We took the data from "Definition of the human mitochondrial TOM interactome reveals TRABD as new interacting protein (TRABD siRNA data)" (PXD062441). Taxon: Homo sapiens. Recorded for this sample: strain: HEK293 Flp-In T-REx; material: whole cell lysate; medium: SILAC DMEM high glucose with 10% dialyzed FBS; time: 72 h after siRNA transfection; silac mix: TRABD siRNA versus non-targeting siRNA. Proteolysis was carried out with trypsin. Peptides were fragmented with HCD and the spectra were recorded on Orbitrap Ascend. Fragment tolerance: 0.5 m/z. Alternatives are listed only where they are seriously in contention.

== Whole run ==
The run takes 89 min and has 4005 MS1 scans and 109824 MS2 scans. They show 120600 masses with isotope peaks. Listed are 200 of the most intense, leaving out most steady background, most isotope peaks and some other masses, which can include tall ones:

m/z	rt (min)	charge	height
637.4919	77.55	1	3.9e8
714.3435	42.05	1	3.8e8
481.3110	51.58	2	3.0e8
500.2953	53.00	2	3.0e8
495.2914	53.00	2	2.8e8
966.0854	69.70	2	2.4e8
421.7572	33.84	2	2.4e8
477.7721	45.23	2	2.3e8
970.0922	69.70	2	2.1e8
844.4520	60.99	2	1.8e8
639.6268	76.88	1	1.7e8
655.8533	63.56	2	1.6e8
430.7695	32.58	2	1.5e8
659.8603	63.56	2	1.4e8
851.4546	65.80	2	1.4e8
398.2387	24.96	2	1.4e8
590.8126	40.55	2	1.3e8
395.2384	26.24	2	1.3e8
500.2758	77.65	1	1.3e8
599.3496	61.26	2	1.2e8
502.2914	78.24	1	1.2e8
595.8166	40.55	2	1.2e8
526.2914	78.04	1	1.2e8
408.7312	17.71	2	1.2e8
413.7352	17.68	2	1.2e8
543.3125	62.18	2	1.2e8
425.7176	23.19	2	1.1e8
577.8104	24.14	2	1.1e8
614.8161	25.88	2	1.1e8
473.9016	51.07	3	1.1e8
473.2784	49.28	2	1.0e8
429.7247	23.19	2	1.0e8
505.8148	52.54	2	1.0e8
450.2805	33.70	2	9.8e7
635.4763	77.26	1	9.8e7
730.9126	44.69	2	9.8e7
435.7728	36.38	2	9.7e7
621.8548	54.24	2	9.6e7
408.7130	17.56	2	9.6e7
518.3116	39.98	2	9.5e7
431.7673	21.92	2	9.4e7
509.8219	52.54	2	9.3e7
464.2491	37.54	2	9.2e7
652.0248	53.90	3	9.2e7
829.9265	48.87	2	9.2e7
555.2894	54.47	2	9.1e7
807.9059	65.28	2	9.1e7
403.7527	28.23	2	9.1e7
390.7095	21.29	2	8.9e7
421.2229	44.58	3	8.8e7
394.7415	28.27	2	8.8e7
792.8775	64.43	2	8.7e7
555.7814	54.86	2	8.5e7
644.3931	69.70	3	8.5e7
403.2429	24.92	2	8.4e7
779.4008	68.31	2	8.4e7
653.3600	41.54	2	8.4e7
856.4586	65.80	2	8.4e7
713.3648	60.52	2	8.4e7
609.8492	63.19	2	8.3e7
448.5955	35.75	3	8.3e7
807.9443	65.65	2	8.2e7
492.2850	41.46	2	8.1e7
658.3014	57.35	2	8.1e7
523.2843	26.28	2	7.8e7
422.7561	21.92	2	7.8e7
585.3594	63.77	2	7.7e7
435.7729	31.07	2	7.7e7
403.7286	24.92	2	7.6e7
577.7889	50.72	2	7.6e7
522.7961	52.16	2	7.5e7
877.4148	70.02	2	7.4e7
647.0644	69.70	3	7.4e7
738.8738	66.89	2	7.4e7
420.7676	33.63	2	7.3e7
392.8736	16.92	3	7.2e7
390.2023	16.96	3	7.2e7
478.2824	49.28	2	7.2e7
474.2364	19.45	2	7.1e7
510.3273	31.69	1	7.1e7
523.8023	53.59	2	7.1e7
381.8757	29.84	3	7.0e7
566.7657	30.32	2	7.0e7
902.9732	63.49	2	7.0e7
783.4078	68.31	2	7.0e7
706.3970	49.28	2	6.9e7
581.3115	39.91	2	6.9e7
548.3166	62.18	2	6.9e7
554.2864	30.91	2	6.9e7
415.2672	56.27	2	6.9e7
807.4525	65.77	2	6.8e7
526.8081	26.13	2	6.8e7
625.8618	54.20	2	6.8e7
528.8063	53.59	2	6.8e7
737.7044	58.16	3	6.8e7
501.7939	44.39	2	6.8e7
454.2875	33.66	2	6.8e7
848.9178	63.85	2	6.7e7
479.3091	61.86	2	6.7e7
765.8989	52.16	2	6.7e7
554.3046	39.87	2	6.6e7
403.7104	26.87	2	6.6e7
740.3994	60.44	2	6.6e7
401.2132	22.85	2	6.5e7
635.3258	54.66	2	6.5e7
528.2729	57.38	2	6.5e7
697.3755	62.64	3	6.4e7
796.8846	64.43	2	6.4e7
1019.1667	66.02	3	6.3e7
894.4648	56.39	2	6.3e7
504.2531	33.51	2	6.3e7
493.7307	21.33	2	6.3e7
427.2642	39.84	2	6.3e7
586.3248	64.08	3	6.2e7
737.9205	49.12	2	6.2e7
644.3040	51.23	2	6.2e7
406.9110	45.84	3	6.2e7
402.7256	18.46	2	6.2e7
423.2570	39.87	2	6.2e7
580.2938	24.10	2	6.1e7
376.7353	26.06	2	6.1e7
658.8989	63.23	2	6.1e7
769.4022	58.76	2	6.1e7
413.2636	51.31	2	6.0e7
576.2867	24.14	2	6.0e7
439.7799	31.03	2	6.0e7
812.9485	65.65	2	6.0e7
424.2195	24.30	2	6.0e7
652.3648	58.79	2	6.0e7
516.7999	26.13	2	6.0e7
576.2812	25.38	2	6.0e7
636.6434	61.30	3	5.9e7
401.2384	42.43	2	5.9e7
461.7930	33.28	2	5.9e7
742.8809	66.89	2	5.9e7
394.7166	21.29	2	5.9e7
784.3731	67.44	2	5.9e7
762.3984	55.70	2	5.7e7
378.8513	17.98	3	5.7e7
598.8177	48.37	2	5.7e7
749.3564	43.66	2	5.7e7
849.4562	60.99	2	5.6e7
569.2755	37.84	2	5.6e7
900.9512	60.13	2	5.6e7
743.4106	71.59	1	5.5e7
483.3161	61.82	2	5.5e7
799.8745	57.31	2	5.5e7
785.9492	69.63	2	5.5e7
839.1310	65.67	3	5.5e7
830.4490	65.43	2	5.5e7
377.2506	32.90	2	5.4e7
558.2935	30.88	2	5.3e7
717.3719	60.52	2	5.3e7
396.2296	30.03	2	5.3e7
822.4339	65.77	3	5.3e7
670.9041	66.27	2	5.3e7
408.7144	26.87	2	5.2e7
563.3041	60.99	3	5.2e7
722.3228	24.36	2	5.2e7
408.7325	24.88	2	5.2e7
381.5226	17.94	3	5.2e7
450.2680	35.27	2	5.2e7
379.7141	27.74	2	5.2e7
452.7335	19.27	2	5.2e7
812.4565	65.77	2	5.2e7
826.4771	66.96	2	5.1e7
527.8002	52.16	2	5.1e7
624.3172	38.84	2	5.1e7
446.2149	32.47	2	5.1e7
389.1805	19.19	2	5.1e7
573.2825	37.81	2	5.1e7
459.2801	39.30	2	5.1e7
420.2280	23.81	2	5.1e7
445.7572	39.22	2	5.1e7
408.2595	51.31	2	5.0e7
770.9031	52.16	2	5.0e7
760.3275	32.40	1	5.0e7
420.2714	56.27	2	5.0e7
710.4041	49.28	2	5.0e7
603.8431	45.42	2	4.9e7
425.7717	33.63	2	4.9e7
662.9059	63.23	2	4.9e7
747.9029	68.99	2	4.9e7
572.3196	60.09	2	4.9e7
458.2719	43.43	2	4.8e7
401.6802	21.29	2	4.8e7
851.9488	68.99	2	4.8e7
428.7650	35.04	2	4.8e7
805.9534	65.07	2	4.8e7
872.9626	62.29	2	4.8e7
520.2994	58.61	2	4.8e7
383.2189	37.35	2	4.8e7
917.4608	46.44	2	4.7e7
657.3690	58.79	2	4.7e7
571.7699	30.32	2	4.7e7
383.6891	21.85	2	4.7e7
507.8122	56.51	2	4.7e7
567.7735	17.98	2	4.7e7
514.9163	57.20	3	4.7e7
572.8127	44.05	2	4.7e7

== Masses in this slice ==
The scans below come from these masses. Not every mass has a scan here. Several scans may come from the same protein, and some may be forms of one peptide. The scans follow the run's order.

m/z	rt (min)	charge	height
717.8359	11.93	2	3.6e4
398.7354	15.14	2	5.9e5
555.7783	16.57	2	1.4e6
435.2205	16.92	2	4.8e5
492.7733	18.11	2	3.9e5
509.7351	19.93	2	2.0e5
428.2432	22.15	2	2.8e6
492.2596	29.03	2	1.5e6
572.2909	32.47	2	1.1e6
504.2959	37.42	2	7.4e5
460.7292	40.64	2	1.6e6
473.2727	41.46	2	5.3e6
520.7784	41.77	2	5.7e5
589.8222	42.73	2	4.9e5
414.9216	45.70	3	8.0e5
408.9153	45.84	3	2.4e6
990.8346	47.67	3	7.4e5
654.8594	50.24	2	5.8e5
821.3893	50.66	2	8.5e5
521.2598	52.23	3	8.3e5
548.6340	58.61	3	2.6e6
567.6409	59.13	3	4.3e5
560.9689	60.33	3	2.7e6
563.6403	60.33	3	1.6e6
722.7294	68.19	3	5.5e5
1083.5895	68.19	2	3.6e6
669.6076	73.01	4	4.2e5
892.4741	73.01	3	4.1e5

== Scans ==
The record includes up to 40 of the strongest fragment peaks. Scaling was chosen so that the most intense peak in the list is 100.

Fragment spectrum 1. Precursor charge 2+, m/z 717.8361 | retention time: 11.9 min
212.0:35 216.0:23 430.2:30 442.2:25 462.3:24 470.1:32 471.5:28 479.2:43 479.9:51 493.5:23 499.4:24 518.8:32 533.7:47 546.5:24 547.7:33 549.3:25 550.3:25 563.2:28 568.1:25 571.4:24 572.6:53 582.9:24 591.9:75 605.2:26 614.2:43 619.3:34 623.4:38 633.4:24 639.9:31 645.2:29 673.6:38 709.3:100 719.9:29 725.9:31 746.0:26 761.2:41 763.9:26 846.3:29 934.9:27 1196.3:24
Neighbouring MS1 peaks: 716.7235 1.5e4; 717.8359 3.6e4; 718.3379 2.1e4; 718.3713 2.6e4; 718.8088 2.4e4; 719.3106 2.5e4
Suggested sequence: unassigned

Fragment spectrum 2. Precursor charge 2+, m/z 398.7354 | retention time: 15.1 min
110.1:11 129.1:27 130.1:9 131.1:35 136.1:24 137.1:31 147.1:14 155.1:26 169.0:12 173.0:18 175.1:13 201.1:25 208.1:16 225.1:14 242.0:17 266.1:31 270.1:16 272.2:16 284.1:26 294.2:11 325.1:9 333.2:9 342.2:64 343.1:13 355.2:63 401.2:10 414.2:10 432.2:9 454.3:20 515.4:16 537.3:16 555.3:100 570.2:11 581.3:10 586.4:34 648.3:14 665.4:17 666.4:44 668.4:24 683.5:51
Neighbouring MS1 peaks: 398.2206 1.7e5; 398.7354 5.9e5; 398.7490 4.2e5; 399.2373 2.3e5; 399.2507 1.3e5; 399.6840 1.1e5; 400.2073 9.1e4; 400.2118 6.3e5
Suggested sequence: LQTVAEK(+8) (0.99)
From: DNA damage-binding protein 1 (DDB1, Q16531)
Assigned peaks: 137.1 -> y1-H2O; 155.1 -> y1; 225.1 -> b2-NH3; 242.0 -> b2; 266.1 -> y2-H2O; 284.1 -> y2; 325.1 -> b3-H2O; 342.2 -> y6^2; 355.2 -> y3; 414.2 -> a4; 454.3 -> y4; 537.3 -> y5-H2O; 555.3 -> y5; 666.4 -> y6-NH3; 683.5 -> y6

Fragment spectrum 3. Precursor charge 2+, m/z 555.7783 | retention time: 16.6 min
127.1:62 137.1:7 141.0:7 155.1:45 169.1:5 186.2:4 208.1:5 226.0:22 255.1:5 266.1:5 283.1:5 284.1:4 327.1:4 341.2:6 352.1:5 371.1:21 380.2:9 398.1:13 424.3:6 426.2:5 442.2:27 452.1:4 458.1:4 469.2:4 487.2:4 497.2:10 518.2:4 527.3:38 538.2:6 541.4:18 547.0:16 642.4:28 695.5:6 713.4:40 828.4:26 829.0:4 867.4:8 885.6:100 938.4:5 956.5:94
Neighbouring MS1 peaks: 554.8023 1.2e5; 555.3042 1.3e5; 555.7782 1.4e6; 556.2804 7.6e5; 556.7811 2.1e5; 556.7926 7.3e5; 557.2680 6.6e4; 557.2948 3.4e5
Suggested sequence: GPAGDATVASEK(+8) (0.99)
From: Neutral amino acid transporter B(0) (SLC1A5, Q15758)
Assigned peaks: 127.1 -> a2; 155.1 -> y1 or b2; 208.1 -> b3-H2O; 226.0 -> b3; 283.1 -> b4; 371.1 -> y3; 380.2 -> b5-H2O; 398.1 -> b5; 424.3 -> y4-H2O; 442.2 -> y4; 469.2 -> b6; 527.3 -> y11^2; 541.4 -> y5; 547.0 -> precursor-H2O^2; 642.4 -> y6; 695.5 -> y7-H2O; 713.4 -> y7; 828.4 -> y8; 867.4 -> y9-H2O; 885.6 -> y9; 956.5 -> y10

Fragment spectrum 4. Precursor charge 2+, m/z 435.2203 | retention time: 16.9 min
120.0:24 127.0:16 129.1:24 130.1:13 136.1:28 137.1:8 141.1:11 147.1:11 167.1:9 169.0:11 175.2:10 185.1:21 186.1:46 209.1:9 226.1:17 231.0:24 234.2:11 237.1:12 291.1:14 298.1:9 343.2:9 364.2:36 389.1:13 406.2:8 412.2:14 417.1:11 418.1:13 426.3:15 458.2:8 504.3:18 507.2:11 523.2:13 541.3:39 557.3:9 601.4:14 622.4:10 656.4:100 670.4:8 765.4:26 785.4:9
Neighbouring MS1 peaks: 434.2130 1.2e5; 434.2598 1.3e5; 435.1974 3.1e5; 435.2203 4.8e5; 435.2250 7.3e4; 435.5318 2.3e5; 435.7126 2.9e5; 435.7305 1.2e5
Suggested sequence: NVDENIR(+10) (0.99)
From: Pinin (PNN, Q9H307)
Assigned peaks: 167.1 -> y1-H2O; 185.1 -> y1; 186.1 -> a2; 298.1 -> y2; 412.2 -> y3; 426.3 -> precursor-H2O^2; 458.2 -> b4; 541.3 -> y4; 656.4 -> y5

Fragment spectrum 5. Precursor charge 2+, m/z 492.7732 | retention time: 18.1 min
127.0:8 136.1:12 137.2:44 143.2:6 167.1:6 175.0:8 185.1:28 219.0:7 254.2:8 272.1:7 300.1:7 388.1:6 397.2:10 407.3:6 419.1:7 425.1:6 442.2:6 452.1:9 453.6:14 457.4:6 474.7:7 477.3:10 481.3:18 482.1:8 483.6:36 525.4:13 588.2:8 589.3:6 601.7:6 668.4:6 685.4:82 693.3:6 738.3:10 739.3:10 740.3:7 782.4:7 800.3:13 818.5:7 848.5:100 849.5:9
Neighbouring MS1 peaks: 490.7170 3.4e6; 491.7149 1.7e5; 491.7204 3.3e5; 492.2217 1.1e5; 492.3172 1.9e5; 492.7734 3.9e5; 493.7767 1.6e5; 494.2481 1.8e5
Suggested sequence: K(+8)YC(cam)QVIR(+10) (0.99)
From: Large ribosomal subunit protein uL3 (RPL3, P39023)
Assigned peaks: 136.1 -> Y immonium; 167.1 -> y1-H2O; 185.1 -> y1; 272.1 -> a2; 300.1 -> b2; 397.2 -> y3; 442.2 -> b3-H2O; 483.6 -> precursor-H2O^2; 525.4 -> y4; 588.2 -> b4; 668.4 -> y5-NH3; 685.4 -> y5; 782.4 -> b6-H2O; 800.3 -> b6; 848.5 -> y6; 849.5 -> y6 iso1

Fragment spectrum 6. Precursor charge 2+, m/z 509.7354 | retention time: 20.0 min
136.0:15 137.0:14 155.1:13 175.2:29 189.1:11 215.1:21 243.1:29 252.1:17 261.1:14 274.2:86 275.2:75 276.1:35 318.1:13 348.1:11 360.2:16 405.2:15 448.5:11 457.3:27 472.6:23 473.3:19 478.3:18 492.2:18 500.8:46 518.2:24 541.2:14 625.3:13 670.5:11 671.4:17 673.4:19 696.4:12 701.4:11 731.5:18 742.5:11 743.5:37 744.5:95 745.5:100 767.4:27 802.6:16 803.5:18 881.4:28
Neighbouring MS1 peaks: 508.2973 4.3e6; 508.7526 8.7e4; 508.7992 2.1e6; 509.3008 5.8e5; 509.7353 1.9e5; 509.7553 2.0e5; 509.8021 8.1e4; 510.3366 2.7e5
Suggested sequence: HNAAFC(cam)YK(+8) (0.99)
From: Sorbitol dehydrogenase (SORD, Q00796)
Assigned peaks: 136.0 -> Y immonium; 155.1 -> y1; 252.1 -> b2; 318.1 -> y2; 478.3 -> y3; 500.8 -> precursor-H2O^2; 541.2 -> b5; 625.3 -> y4; 696.4 -> y5; 701.4 -> b6; 767.4 -> y6; 881.4 -> y7

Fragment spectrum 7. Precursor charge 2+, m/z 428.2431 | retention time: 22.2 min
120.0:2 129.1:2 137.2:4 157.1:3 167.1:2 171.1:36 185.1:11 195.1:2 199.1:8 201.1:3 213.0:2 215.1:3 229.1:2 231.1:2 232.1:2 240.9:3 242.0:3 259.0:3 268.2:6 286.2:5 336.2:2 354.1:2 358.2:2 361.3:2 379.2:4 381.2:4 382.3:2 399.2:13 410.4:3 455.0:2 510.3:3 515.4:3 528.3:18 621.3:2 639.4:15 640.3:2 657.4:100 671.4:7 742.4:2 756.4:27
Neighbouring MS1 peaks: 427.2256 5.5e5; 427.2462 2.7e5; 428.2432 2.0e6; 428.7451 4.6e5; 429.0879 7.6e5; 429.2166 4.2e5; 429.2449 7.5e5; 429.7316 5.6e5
Suggested sequence: VVEELTR(+10) (0.99)
From: DNA damage-binding protein 1 (DDB1, Q16531) (or a close relative)
Assigned peaks: 167.1 -> y1-H2O; 171.1 -> a2; 185.1 -> y1; 199.1 -> b2; 268.2 -> y2-H2O; 286.2 -> y2; 381.2 -> y3-H2O; 399.2 -> y3; 510.3 -> y4-H2O; 528.3 -> y4; 639.4 -> y5-H2O; 657.4 -> y5; 671.4 -> b6; 756.4 -> y6

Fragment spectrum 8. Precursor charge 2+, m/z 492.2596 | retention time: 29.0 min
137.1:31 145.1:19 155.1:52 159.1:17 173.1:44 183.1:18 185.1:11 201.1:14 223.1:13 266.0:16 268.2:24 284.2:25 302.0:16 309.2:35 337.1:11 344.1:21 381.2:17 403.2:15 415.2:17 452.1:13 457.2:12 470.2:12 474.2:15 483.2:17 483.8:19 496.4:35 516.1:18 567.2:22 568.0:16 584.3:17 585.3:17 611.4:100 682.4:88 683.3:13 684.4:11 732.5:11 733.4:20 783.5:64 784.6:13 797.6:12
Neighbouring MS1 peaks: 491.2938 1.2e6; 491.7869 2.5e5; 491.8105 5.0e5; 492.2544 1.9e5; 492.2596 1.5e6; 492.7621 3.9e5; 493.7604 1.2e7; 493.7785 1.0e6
Suggested sequence: EATADDLIK(+8) (0.99)
From: DNA damage-binding protein 1 (DDB1, Q16531)
Assigned peaks: 137.1 -> y1-H2O; 155.1 -> y1; 173.1 -> a2; 183.1 -> b2-H2O; 201.1 -> b2; 268.2 -> y2; 284.2 -> b3-H2O; 302.0 -> b3; 381.2 -> y3; 470.2 -> b5-H2O; 483.2 -> precursor-H2O^2; 496.4 -> y4; 611.4 -> y5; 682.4 -> y6; 683.3 -> y6 iso1; 783.5 -> y7; 784.6 -> y7 iso1

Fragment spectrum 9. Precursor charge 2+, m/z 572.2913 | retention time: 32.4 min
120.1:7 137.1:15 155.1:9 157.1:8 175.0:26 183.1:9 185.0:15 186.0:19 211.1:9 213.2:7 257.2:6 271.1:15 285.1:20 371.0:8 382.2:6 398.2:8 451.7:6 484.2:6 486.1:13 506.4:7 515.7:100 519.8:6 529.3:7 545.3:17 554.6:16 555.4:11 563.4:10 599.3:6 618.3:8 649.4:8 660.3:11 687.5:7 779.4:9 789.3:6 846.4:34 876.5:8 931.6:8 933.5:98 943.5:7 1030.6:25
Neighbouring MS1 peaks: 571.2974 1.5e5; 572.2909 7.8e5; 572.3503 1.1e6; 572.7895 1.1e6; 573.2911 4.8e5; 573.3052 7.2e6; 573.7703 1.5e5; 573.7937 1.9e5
Suggested sequence: LPSGEDYNLK(+8) (0.99)
From: Protein SGT1 homolog (SUGT1, Q9Y2Z0)
Assigned peaks: 137.1 -> y1-H2O; 155.1 -> y1; 183.1 -> a2; 211.1 -> b2; 382.2 -> y3; 484.2 -> b5; 515.7 -> y9^2; 545.3 -> y4; 563.4 -> precursor-H2O^2; 599.3 -> b6; 660.3 -> y5; 789.3 -> y6; 846.4 -> y7; 876.5 -> b8; 933.5 -> y8; 1030.6 -> y9

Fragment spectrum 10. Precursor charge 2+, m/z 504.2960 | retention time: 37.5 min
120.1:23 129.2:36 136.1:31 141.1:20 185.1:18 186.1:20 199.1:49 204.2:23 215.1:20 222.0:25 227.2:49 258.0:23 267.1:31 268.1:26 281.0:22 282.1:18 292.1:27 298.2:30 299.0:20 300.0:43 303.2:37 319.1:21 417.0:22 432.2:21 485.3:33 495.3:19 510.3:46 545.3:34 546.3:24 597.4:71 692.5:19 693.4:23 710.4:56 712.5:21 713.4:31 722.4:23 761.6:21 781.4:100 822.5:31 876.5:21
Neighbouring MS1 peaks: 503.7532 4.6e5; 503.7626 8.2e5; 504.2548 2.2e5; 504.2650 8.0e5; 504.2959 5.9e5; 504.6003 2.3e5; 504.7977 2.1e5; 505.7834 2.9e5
Suggested sequence: LLALSGPGGGR(+10) (0.99)
From: Pinin (PNN, Q9H307)
Assigned peaks: 185.1 -> y1; 199.1 -> a2; 227.2 -> b2; 298.2 -> b3; 495.3 -> precursor-H2O^2; 510.3 -> y6; 597.4 -> y7; 693.4 -> y8-NH3; 710.4 -> y8; 781.4 -> y9; 876.5 -> y10-H2O

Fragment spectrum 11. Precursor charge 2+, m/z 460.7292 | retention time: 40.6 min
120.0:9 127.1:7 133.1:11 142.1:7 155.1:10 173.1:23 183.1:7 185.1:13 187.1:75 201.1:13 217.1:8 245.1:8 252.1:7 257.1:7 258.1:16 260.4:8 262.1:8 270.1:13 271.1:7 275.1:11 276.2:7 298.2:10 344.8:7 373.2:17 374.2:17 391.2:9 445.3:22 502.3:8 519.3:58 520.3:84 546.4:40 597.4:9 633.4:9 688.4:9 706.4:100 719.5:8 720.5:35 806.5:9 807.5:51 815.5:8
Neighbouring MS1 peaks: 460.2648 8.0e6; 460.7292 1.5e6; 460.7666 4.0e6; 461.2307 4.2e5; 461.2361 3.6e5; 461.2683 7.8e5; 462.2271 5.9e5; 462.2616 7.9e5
Suggested sequence: DVC(cam)TFLR(+10) (0.99)
From: Cytochrome c1, heme protein, mitochondrial (CYC1, P08574)
Assigned peaks: 120.0 -> F immonium; 185.1 -> y1; 187.1 -> a2; 298.2 -> y2; 344.8 -> y5-H2O^2; 445.3 -> y3; 546.4 -> y4; 688.4 -> y5-H2O; 706.4 -> y5

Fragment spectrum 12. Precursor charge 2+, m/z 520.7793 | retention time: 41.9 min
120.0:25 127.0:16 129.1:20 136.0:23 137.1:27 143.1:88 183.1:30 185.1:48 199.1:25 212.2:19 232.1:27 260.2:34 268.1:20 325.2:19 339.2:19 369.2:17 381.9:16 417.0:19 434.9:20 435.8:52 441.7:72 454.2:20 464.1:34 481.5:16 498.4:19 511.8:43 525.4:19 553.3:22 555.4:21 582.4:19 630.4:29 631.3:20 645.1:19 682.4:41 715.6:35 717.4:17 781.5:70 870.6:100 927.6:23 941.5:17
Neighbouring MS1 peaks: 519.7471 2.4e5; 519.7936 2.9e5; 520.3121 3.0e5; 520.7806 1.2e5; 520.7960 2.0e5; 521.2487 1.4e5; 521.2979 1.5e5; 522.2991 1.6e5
Suggested sequence: VC(cam)VIDEIGK(+8) (0.99)
From: Cancer-related nucleoside-triphosphatase (NTPCR, Q9BSD7)
Assigned peaks: 137.1 -> y1-H2O; 212.2 -> y2; 232.1 -> a2; 260.2 -> b2; 325.2 -> y3; 454.2 -> y4 or b4-H2O; 511.8 -> precursor-H2O^2; 682.4 -> y6; 781.5 -> y7; 941.5 -> y8

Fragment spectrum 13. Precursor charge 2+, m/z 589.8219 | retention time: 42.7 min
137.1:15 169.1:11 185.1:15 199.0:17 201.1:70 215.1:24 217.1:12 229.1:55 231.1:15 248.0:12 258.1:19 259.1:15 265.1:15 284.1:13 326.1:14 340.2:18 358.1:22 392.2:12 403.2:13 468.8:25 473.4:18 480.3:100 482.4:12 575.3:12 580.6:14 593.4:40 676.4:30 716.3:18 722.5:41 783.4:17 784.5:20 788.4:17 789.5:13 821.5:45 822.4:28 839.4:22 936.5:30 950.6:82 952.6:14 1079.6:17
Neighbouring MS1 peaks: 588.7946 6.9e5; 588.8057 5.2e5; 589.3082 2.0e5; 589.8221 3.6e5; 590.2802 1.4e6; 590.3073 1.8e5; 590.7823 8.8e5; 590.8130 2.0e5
Suggested sequence: VEEVELPVEK(+8) (0.99)
From: Protein arginine N-methyltransferase 1 (PRMT1, Q99873) (or a close relative)
Assigned peaks: 137.1 -> y1-H2O; 201.1 -> a2; 229.1 -> b2; 284.1 -> y2; 340.2 -> b3-H2O; 358.1 -> b3; 480.3 -> y4; 593.4 -> y5; 722.5 -> y6; 821.5 -> y7; 822.4 -> y7 iso1; 950.6 -> y8; 1079.6 -> y9

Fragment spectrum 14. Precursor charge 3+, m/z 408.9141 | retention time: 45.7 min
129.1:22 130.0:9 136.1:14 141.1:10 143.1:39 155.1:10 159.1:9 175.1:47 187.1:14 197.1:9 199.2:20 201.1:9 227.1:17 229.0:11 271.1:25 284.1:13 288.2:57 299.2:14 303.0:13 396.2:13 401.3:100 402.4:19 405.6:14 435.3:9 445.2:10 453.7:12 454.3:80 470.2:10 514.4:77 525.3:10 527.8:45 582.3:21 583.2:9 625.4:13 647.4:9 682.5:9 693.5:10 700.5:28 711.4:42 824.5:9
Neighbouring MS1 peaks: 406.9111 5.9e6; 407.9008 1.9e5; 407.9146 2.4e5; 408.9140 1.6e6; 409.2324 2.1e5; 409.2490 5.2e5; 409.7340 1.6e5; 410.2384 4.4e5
Suggested sequence: KLGPEGELLIR (0.99)
From: Neutral amino acid transporter B(0) (SLC1A5, Q15758)
Assigned peaks: 175.1 -> y1; 288.2 -> y2; 299.2 -> b3; 396.2 -> b4; 401.3 -> y3; 402.4 -> y3 iso1; 514.4 -> y4; 525.3 -> b5; 582.3 -> b6; 583.2 -> b6 iso1; 625.4 -> y5-H2O; 700.5 -> y6; 711.4 -> b7; 824.5 -> b8

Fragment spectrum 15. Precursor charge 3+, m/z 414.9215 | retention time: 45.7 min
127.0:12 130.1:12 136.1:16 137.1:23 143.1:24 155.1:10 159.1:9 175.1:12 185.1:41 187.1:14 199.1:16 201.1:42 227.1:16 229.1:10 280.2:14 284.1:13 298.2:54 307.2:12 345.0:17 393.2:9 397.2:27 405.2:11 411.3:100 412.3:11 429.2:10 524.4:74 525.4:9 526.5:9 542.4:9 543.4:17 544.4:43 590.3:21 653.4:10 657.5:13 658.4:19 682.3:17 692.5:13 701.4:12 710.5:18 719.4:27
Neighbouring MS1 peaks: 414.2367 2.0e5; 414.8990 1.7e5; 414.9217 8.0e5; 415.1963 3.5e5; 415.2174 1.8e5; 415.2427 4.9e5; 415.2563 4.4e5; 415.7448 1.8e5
Suggested sequence: K(+8)LGPEGELLIR(+10) (0.99)
From: Neutral amino acid transporter B(0) (SLC1A5, Q15758)
Assigned peaks: 185.1 -> y1; 280.2 -> y2-H2O; 298.2 -> y2; 307.2 -> b3; 411.3 -> y3; 412.3 -> y3 iso1; 524.4 -> y4; 525.4 -> y4 iso1; 590.3 -> b6; 653.4 -> y5; 692.5 -> y6-H2O; 710.5 -> y6; 719.4 -> b7

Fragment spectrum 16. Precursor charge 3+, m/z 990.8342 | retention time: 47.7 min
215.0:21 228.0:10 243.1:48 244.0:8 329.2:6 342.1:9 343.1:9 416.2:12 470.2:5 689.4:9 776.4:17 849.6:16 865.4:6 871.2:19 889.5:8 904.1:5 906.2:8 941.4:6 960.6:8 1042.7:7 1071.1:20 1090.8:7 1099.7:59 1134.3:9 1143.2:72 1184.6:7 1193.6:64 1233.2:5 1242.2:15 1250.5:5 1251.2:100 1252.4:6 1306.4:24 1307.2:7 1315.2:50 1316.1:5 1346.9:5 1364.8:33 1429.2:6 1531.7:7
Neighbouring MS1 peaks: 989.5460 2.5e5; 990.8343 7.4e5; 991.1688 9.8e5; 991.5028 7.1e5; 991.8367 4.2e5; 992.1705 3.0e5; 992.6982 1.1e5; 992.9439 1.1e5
Suggested sequence: IEVQDTSGGTTALR(+10)PSASTQALSSSVSSSK(+8) (0.99)
From: DNA damage-binding protein 1 (DDB1, Q16531)
Assigned peaks: 215.0 -> a2; 243.1 -> b2; 329.2 -> y3; 342.1 -> b3; 416.2 -> y4; 470.2 -> b4; 689.4 -> y7; 776.4 -> y8; 849.6 -> y17^2; 871.2 -> y27-H2O^3; 889.5 -> y9; 906.2 -> y18^2; 941.4 -> y19^2; 960.6 -> y10; 1042.7 -> y21^2; 1071.1 -> y22^2; 1090.8 -> y23-H2O^2; 1099.7 -> y23^2; 1134.3 -> y24-H2O^2; 1143.2 -> y24^2; 1184.6 -> y25-H2O^2; 1193.6 -> y25^2; 1242.2 -> y26-H2O^2; 1251.2 -> y26^2; 1306.4 -> y27-H2O^2; 1315.2 -> y27^2; 1364.8 -> y28^2; 1429.2 -> y29^2; 1531.7 -> y16

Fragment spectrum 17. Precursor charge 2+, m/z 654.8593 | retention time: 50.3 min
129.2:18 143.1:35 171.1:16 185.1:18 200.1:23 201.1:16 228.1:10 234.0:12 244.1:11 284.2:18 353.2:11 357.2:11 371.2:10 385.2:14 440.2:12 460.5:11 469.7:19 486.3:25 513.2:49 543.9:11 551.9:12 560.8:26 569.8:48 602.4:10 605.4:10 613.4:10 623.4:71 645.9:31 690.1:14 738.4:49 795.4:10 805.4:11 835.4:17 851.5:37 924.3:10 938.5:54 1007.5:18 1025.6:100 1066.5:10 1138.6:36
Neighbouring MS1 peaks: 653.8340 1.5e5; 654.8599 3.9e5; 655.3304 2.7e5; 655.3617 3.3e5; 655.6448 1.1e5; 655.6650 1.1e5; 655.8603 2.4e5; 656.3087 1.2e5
Suggested sequence: GLLSSLDHTSIR(+10) (0.99)
From: Cytochrome c1, heme protein, mitochondrial (CYC1, P08574)
Assigned peaks: 143.1 -> a2; 171.1 -> b2; 185.1 -> y1; 284.2 -> b3; 353.2 -> b4-H2O; 371.2 -> b4; 385.2 -> y3; 440.2 -> b5-H2O; 469.7 -> y8^2; 486.3 -> y4; 513.2 -> y9^2; 560.8 -> y10-H2O^2; 569.8 -> y10^2; 605.4 -> y5-H2O; 623.4 -> y5; 645.9 -> precursor-H2O^2; 738.4 -> y6; 795.4 -> a8; 805.4 -> b8-H2O; 851.5 -> y7; 924.3 -> b9; 938.5 -> y8; 1007.5 -> y9-H2O; 1025.6 -> y9; 1138.6 -> y10

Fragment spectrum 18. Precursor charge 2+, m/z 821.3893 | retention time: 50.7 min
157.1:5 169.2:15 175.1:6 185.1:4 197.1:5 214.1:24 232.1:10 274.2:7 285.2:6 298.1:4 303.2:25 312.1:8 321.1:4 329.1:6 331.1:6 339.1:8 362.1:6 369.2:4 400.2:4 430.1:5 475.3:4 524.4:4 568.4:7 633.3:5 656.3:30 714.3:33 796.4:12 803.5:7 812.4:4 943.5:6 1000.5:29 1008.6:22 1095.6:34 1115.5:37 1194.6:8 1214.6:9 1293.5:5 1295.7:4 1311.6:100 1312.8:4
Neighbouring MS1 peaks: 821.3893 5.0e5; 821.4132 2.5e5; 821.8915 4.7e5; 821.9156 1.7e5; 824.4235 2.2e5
Suggested sequence: SSGVPVDGFYTEEVR (0.99)
From: Cancer-related nucleoside-triphosphatase (NTPCR, Q9BSD7)
Assigned peaks: 157.1 -> b2-H2O; 214.1 -> b3-H2O; 232.1 -> b3; 274.2 -> y2; 303.2 -> a4; 331.1 -> b4; 400.2 -> a5; 633.3 -> y5; 656.3 -> y11^2; 796.4 -> y6; 812.4 -> precursor-H2O^2; 943.5 -> y7; 1000.5 -> y8; 1115.5 -> y9; 1214.6 -> y10; 1311.6 -> y11; 1312.8 -> y11 iso1

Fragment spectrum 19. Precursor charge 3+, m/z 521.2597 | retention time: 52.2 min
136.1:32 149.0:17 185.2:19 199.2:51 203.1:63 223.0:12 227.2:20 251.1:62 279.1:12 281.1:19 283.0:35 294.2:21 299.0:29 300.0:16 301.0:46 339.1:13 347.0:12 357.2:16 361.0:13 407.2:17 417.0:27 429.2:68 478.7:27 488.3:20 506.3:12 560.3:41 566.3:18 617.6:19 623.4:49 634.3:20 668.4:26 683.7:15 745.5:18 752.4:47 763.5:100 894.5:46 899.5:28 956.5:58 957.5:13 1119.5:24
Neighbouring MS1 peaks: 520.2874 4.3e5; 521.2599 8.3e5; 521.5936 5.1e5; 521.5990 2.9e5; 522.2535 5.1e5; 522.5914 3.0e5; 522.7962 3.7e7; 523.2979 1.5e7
Suggested sequence: ILTDYGFEGHPFR(+10) (0.99)
From: NADH dehydrogenase [ubiquinone] iron-sulfur protein 3, mitochondrial (NDUFS3, O75489)
Assigned peaks: 136.1 -> Y immonium; 185.2 -> y1; 199.2 -> a2; 227.2 -> b2; 429.2 -> y3; 478.7 -> y8^2; 560.3 -> y9^2; 566.3 -> y4; 623.4 -> y5; 668.4 -> y11^2; 752.4 -> y6; 899.5 -> y7; 956.5 -> y8; 957.5 -> y8 iso1; 1119.5 -> y9

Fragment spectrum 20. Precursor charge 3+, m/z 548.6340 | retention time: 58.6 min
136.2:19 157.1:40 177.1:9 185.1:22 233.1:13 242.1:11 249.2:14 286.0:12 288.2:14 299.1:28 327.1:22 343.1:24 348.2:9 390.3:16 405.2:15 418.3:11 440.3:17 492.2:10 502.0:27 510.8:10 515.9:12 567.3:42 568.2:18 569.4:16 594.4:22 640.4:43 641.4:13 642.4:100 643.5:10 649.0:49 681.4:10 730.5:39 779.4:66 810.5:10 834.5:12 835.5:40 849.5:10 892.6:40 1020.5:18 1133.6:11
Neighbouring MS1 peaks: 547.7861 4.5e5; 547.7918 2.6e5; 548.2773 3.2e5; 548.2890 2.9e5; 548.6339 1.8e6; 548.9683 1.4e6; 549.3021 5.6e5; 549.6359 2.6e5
Suggested sequence: ALYYLQIHPQELR (0.99)
From: DNA damage-binding protein 1 (DDB1, Q16531)
Assigned peaks: 136.2 -> Y immonium; 157.1 -> y1-H2O or a2; 185.1 -> b2; 288.2 -> y2; 348.2 -> b3; 390.3 -> y6^2; 502.0 -> b8^2 or y8-H2O^2; 510.8 -> y8^2; 567.3 -> y9^2; 642.4 -> y5; 643.5 -> y5 iso1; 649.0 -> y10^2; 730.5 -> y11^2; 779.4 -> y6; 892.6 -> y7; 1020.5 -> y8; 1133.6 -> y9

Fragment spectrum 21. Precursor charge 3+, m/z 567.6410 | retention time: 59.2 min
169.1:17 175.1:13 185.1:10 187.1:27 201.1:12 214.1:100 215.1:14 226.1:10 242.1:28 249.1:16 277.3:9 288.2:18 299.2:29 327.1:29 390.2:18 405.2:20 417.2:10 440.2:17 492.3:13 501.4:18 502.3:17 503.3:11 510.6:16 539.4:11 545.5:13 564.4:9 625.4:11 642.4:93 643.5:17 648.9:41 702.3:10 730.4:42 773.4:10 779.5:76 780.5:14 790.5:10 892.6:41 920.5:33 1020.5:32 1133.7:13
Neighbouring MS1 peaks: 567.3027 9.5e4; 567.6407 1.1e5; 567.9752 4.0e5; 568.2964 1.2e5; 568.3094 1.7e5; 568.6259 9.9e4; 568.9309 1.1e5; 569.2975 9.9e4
Relative to scan 20, this peptide measures about 57.02 Da heavier. Recurring here: that scan's y6, y6^2, y7, y8, y8^2, y9, y10^2 and y11^2. Shifted by that mass: scan 20's b2 to 242.1, b3 to 405.2.
Suggested sequence: (cam)-ALYYLQIHPQELR (0.60)
From: DNA damage-binding protein 1 (DDB1, Q16531), if the peptide is right
Assigned peaks: 175.1 -> y1; 214.1 -> a2; 242.1 -> b2; 288.2 -> y2; 390.2 -> y6^2; 405.2 -> b3; 417.2 -> y3; 510.6 -> y8^2; 545.5 -> y4; 625.4 -> y5-NH3; 642.4 -> y5; 643.5 -> y5 iso1; 648.9 -> y10^2; 730.4 -> y11^2; 779.5 -> y6; 780.5 -> y6 iso1; 892.6 -> y7; 1020.5 -> y8; 1133.7 -> y9

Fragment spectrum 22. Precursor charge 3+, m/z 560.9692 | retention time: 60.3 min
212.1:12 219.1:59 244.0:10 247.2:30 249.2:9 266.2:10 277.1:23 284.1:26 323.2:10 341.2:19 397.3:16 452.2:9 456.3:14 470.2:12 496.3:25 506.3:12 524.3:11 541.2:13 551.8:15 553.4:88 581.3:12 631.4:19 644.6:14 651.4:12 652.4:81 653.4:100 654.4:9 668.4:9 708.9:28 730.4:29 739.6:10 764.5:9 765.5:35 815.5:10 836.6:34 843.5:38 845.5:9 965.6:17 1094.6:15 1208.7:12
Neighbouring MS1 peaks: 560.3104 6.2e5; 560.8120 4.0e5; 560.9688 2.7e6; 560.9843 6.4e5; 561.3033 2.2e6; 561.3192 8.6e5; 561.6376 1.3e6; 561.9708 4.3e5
Suggested sequence: VFEPNEEALGVVLHK (0.99)
From: Mitochondrial import inner membrane translocase subunit TIM44 (TIMM44, O43615)
Assigned peaks: 219.1 -> a2; 247.2 -> b2; 266.2 -> y2-H2O; 284.1 -> y2; 397.3 -> y3; 496.3 -> y4; 506.3 -> b9-H2O^2; 644.6 -> y12-H2O^2; 652.4 -> y6; 653.4 -> y12^2; 708.9 -> y13-H2O^2; 765.5 -> y7; 836.6 -> y8; 845.5 -> b7; 965.6 -> y9; 1094.6 -> y10; 1208.7 -> y11

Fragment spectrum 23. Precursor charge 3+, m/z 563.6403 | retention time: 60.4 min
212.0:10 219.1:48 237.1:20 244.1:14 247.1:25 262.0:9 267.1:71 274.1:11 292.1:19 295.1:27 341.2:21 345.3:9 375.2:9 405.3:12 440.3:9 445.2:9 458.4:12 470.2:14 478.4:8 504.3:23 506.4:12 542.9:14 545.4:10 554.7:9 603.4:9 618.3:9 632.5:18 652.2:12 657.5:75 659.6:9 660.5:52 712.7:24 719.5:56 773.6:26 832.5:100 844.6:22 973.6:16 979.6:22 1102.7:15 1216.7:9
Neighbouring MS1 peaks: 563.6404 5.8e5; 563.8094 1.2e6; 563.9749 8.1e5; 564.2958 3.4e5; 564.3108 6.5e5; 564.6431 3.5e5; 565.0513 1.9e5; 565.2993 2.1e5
Against scan 22, this peptide measures about 8.01 Da heavier. Recurring here: that scan's b2. Shifted by that mass: that scan's y2 to 292.1, y3 to 405.3, y4 to 504.3, y6 to 660.5, y7 to 773.6.
Suggested sequence: VFEPNEEALGVVLHK(+8) (0.99)
From: Mitochondrial import inner membrane translocase subunit TIM44 (TIMM44, O43615)
Assigned peaks: 219.1 -> a2; 237.1 -> b4^2; 247.1 -> b2; 274.1 -> y2-H2O; 292.1 -> y2; 405.3 -> y3; 478.4 -> y9-H2O^2; 504.3 -> y4; 506.4 -> b9-H2O^2; 542.9 -> y10-H2O^2; 603.4 -> y5; 657.5 -> y12^2; 660.5 -> y6; 773.6 -> y7; 844.6 -> y8; 973.6 -> y9; 1102.7 -> y10; 1216.7 -> y11

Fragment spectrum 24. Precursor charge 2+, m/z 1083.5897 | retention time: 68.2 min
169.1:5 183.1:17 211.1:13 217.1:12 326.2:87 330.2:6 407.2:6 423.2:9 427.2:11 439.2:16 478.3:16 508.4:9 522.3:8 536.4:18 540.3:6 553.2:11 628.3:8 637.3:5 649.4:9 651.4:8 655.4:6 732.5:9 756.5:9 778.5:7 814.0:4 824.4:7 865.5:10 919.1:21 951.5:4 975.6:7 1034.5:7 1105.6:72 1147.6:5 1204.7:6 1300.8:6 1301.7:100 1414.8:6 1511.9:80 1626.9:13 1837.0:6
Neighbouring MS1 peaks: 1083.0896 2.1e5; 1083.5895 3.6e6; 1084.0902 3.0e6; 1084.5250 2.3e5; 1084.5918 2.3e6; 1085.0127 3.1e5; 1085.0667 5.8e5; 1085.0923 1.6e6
Suggested sequence: SELPLDPLPVPTEEGNPLLK(+8) (0.99)
From: Neutral amino acid transporter B(0) (SLC1A5, Q15758)
Assigned peaks: 217.1 -> b2; 330.2 -> b3; 427.2 -> b4; 478.3 -> y4; 522.3 -> b5-H2O; 540.3 -> b5; 553.2 -> y10^2; 637.3 -> b6-H2O; 649.4 -> y6; 651.4 -> y12^2; 655.4 -> b6; 756.5 -> y14^2; 778.5 -> y7; 814.0 -> y15^2; 865.5 -> b8; 919.1 -> y17^2; 975.6 -> y18^2; 1105.6 -> y10; 1204.7 -> y11; 1301.7 -> y12; 1414.8 -> y13; 1511.9 -> y14; 1626.9 -> y15; 1837.0 -> y17

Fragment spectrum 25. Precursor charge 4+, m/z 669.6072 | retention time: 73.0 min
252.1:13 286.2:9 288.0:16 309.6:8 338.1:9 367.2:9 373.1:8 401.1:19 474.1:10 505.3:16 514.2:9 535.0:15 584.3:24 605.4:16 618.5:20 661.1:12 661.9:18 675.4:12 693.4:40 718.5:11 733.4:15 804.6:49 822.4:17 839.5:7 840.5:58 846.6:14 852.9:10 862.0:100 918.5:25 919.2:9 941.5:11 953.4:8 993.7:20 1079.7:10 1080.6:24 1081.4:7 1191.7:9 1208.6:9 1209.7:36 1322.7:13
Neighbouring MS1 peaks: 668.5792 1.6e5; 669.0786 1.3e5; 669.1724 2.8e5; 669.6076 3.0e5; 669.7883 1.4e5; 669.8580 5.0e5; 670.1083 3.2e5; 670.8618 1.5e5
Suggested sequence: K(+8)TEPATGFIDGDLIESFLDISR(+10)PK(+8) (0.99)
From: DNA damage-binding protein 1 (DDB1, Q16531)
Assigned peaks: 252.1 -> y2; 367.2 -> b3; 505.3 -> y4; 535.0 -> b10^2; 605.4 -> y10^2; 618.5 -> y5; 661.9 -> y11^2 or y17^3; 675.4 -> b7-H2O; 693.4 -> b7; 718.5 -> y12^2; 733.4 -> y6; 804.6 -> y14^2; 822.4 -> b8-H2O; 840.5 -> b8; 846.6 -> y7; 862.0 -> y15^2; 918.5 -> y16^2; 953.4 -> b9; 993.7 -> y8; 1080.6 -> y9; 1081.4 -> y9 iso1; 1191.7 -> y10-H2O; 1209.7 -> y10; 1322.7 -> y11

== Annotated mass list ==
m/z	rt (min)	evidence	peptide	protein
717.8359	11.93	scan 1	unassigned	-
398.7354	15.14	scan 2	LQTVAEK(+8)	DDB1
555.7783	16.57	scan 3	GPAGDATVASEK(+8)	SLC1A5
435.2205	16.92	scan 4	NVDENIR(+10)	PNN
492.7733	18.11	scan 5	K(+8)YC(cam)QVIR(+10)	RPL3
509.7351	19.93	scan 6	HNAAFC(cam)YK(+8)	SORD
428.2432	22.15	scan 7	VVEELTR(+10)	DDB1 (or a close relative)
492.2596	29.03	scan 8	EATADDLIK(+8)	DDB1
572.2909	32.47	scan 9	LPSGEDYNLK(+8)	SUGT1
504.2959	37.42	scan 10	LLALSGPGGGR(+10)	PNN
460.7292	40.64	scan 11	DVC(cam)TFLR(+10)	CYC1
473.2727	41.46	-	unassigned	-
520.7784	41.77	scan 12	VC(cam)VIDEIGK(+8)	NTPCR
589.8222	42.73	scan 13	VEEVELPVEK(+8)	PRMT1 (or a close relative)
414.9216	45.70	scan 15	K(+8)LGPEGELLIR(+10)	SLC1A5
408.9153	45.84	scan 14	KLGPEGELLIR	SLC1A5
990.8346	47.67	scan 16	IEVQDTSGGTTALR(+10)PSASTQALSSSVSSSK(+8)	DDB1
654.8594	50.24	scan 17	GLLSSLDHTSIR(+10)	CYC1
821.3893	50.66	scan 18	SSGVPVDGFYTEEVR	NTPCR
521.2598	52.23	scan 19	ILTDYGFEGHPFR(+10)	NDUFS3
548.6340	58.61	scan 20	ALYYLQIHPQELR	DDB1
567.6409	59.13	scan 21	(cam)-ALYYLQIHPQELR (uncertain)	DDB1, if the peptide is right
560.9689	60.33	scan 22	VFEPNEEALGVVLHK	TIMM44
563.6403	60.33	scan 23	VFEPNEEALGVVLHK(+8)	TIMM44
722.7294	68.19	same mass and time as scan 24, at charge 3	SELPLDPLPVPTEEGNPLLK(+8)	SLC1A5
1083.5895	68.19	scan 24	SELPLDPLPVPTEEGNPLLK(+8)	SLC1A5
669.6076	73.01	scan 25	K(+8)TEPATGFIDGDLIESFLDISR(+10)PK(+8)	DDB1
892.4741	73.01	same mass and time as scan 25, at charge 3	K(+8)TEPATGFIDGDLIESFLDISR(+10)PK(+8)	DDB1

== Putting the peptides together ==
- Scans 2, 7, 8, 16, 20 and 25: 6 peptides of DNA damage-binding protein 1 (DDB1, Q16531). These scans cover residues 515-527, 740-769, 858-864, 1081-1104 and 1123-1138 of its 1140 residues. 1 of the peptides could also come from a close relative. Scan 21 may belong here too.
- Scans 3, 14, 15 and 24: 3 peptides of Neutral amino acid transporter B(0) (SLC1A5, Q15758). These scans cover residues 247-257, 503-522 and 526-537 of its 541 residues.
- Scans 4 and 10: 2 peptides of Pinin (PNN, Q9H307). These scans cover residues 21-27 and 44-54 of its 717 residues.
- Scans 11 and 17: 2 peptides of Cytochrome c1, heme protein, mitochondrial (CYC1, P08574). These scans cover residues 100-111 and 269-275 of its 325 residues.
- Scans 12 and 18: 2 peptides of Cancer-related nucleoside-triphosphatase (NTPCR, Q9BSD7). These scans cover residues 28-42 and 109-117 of its 190 residues.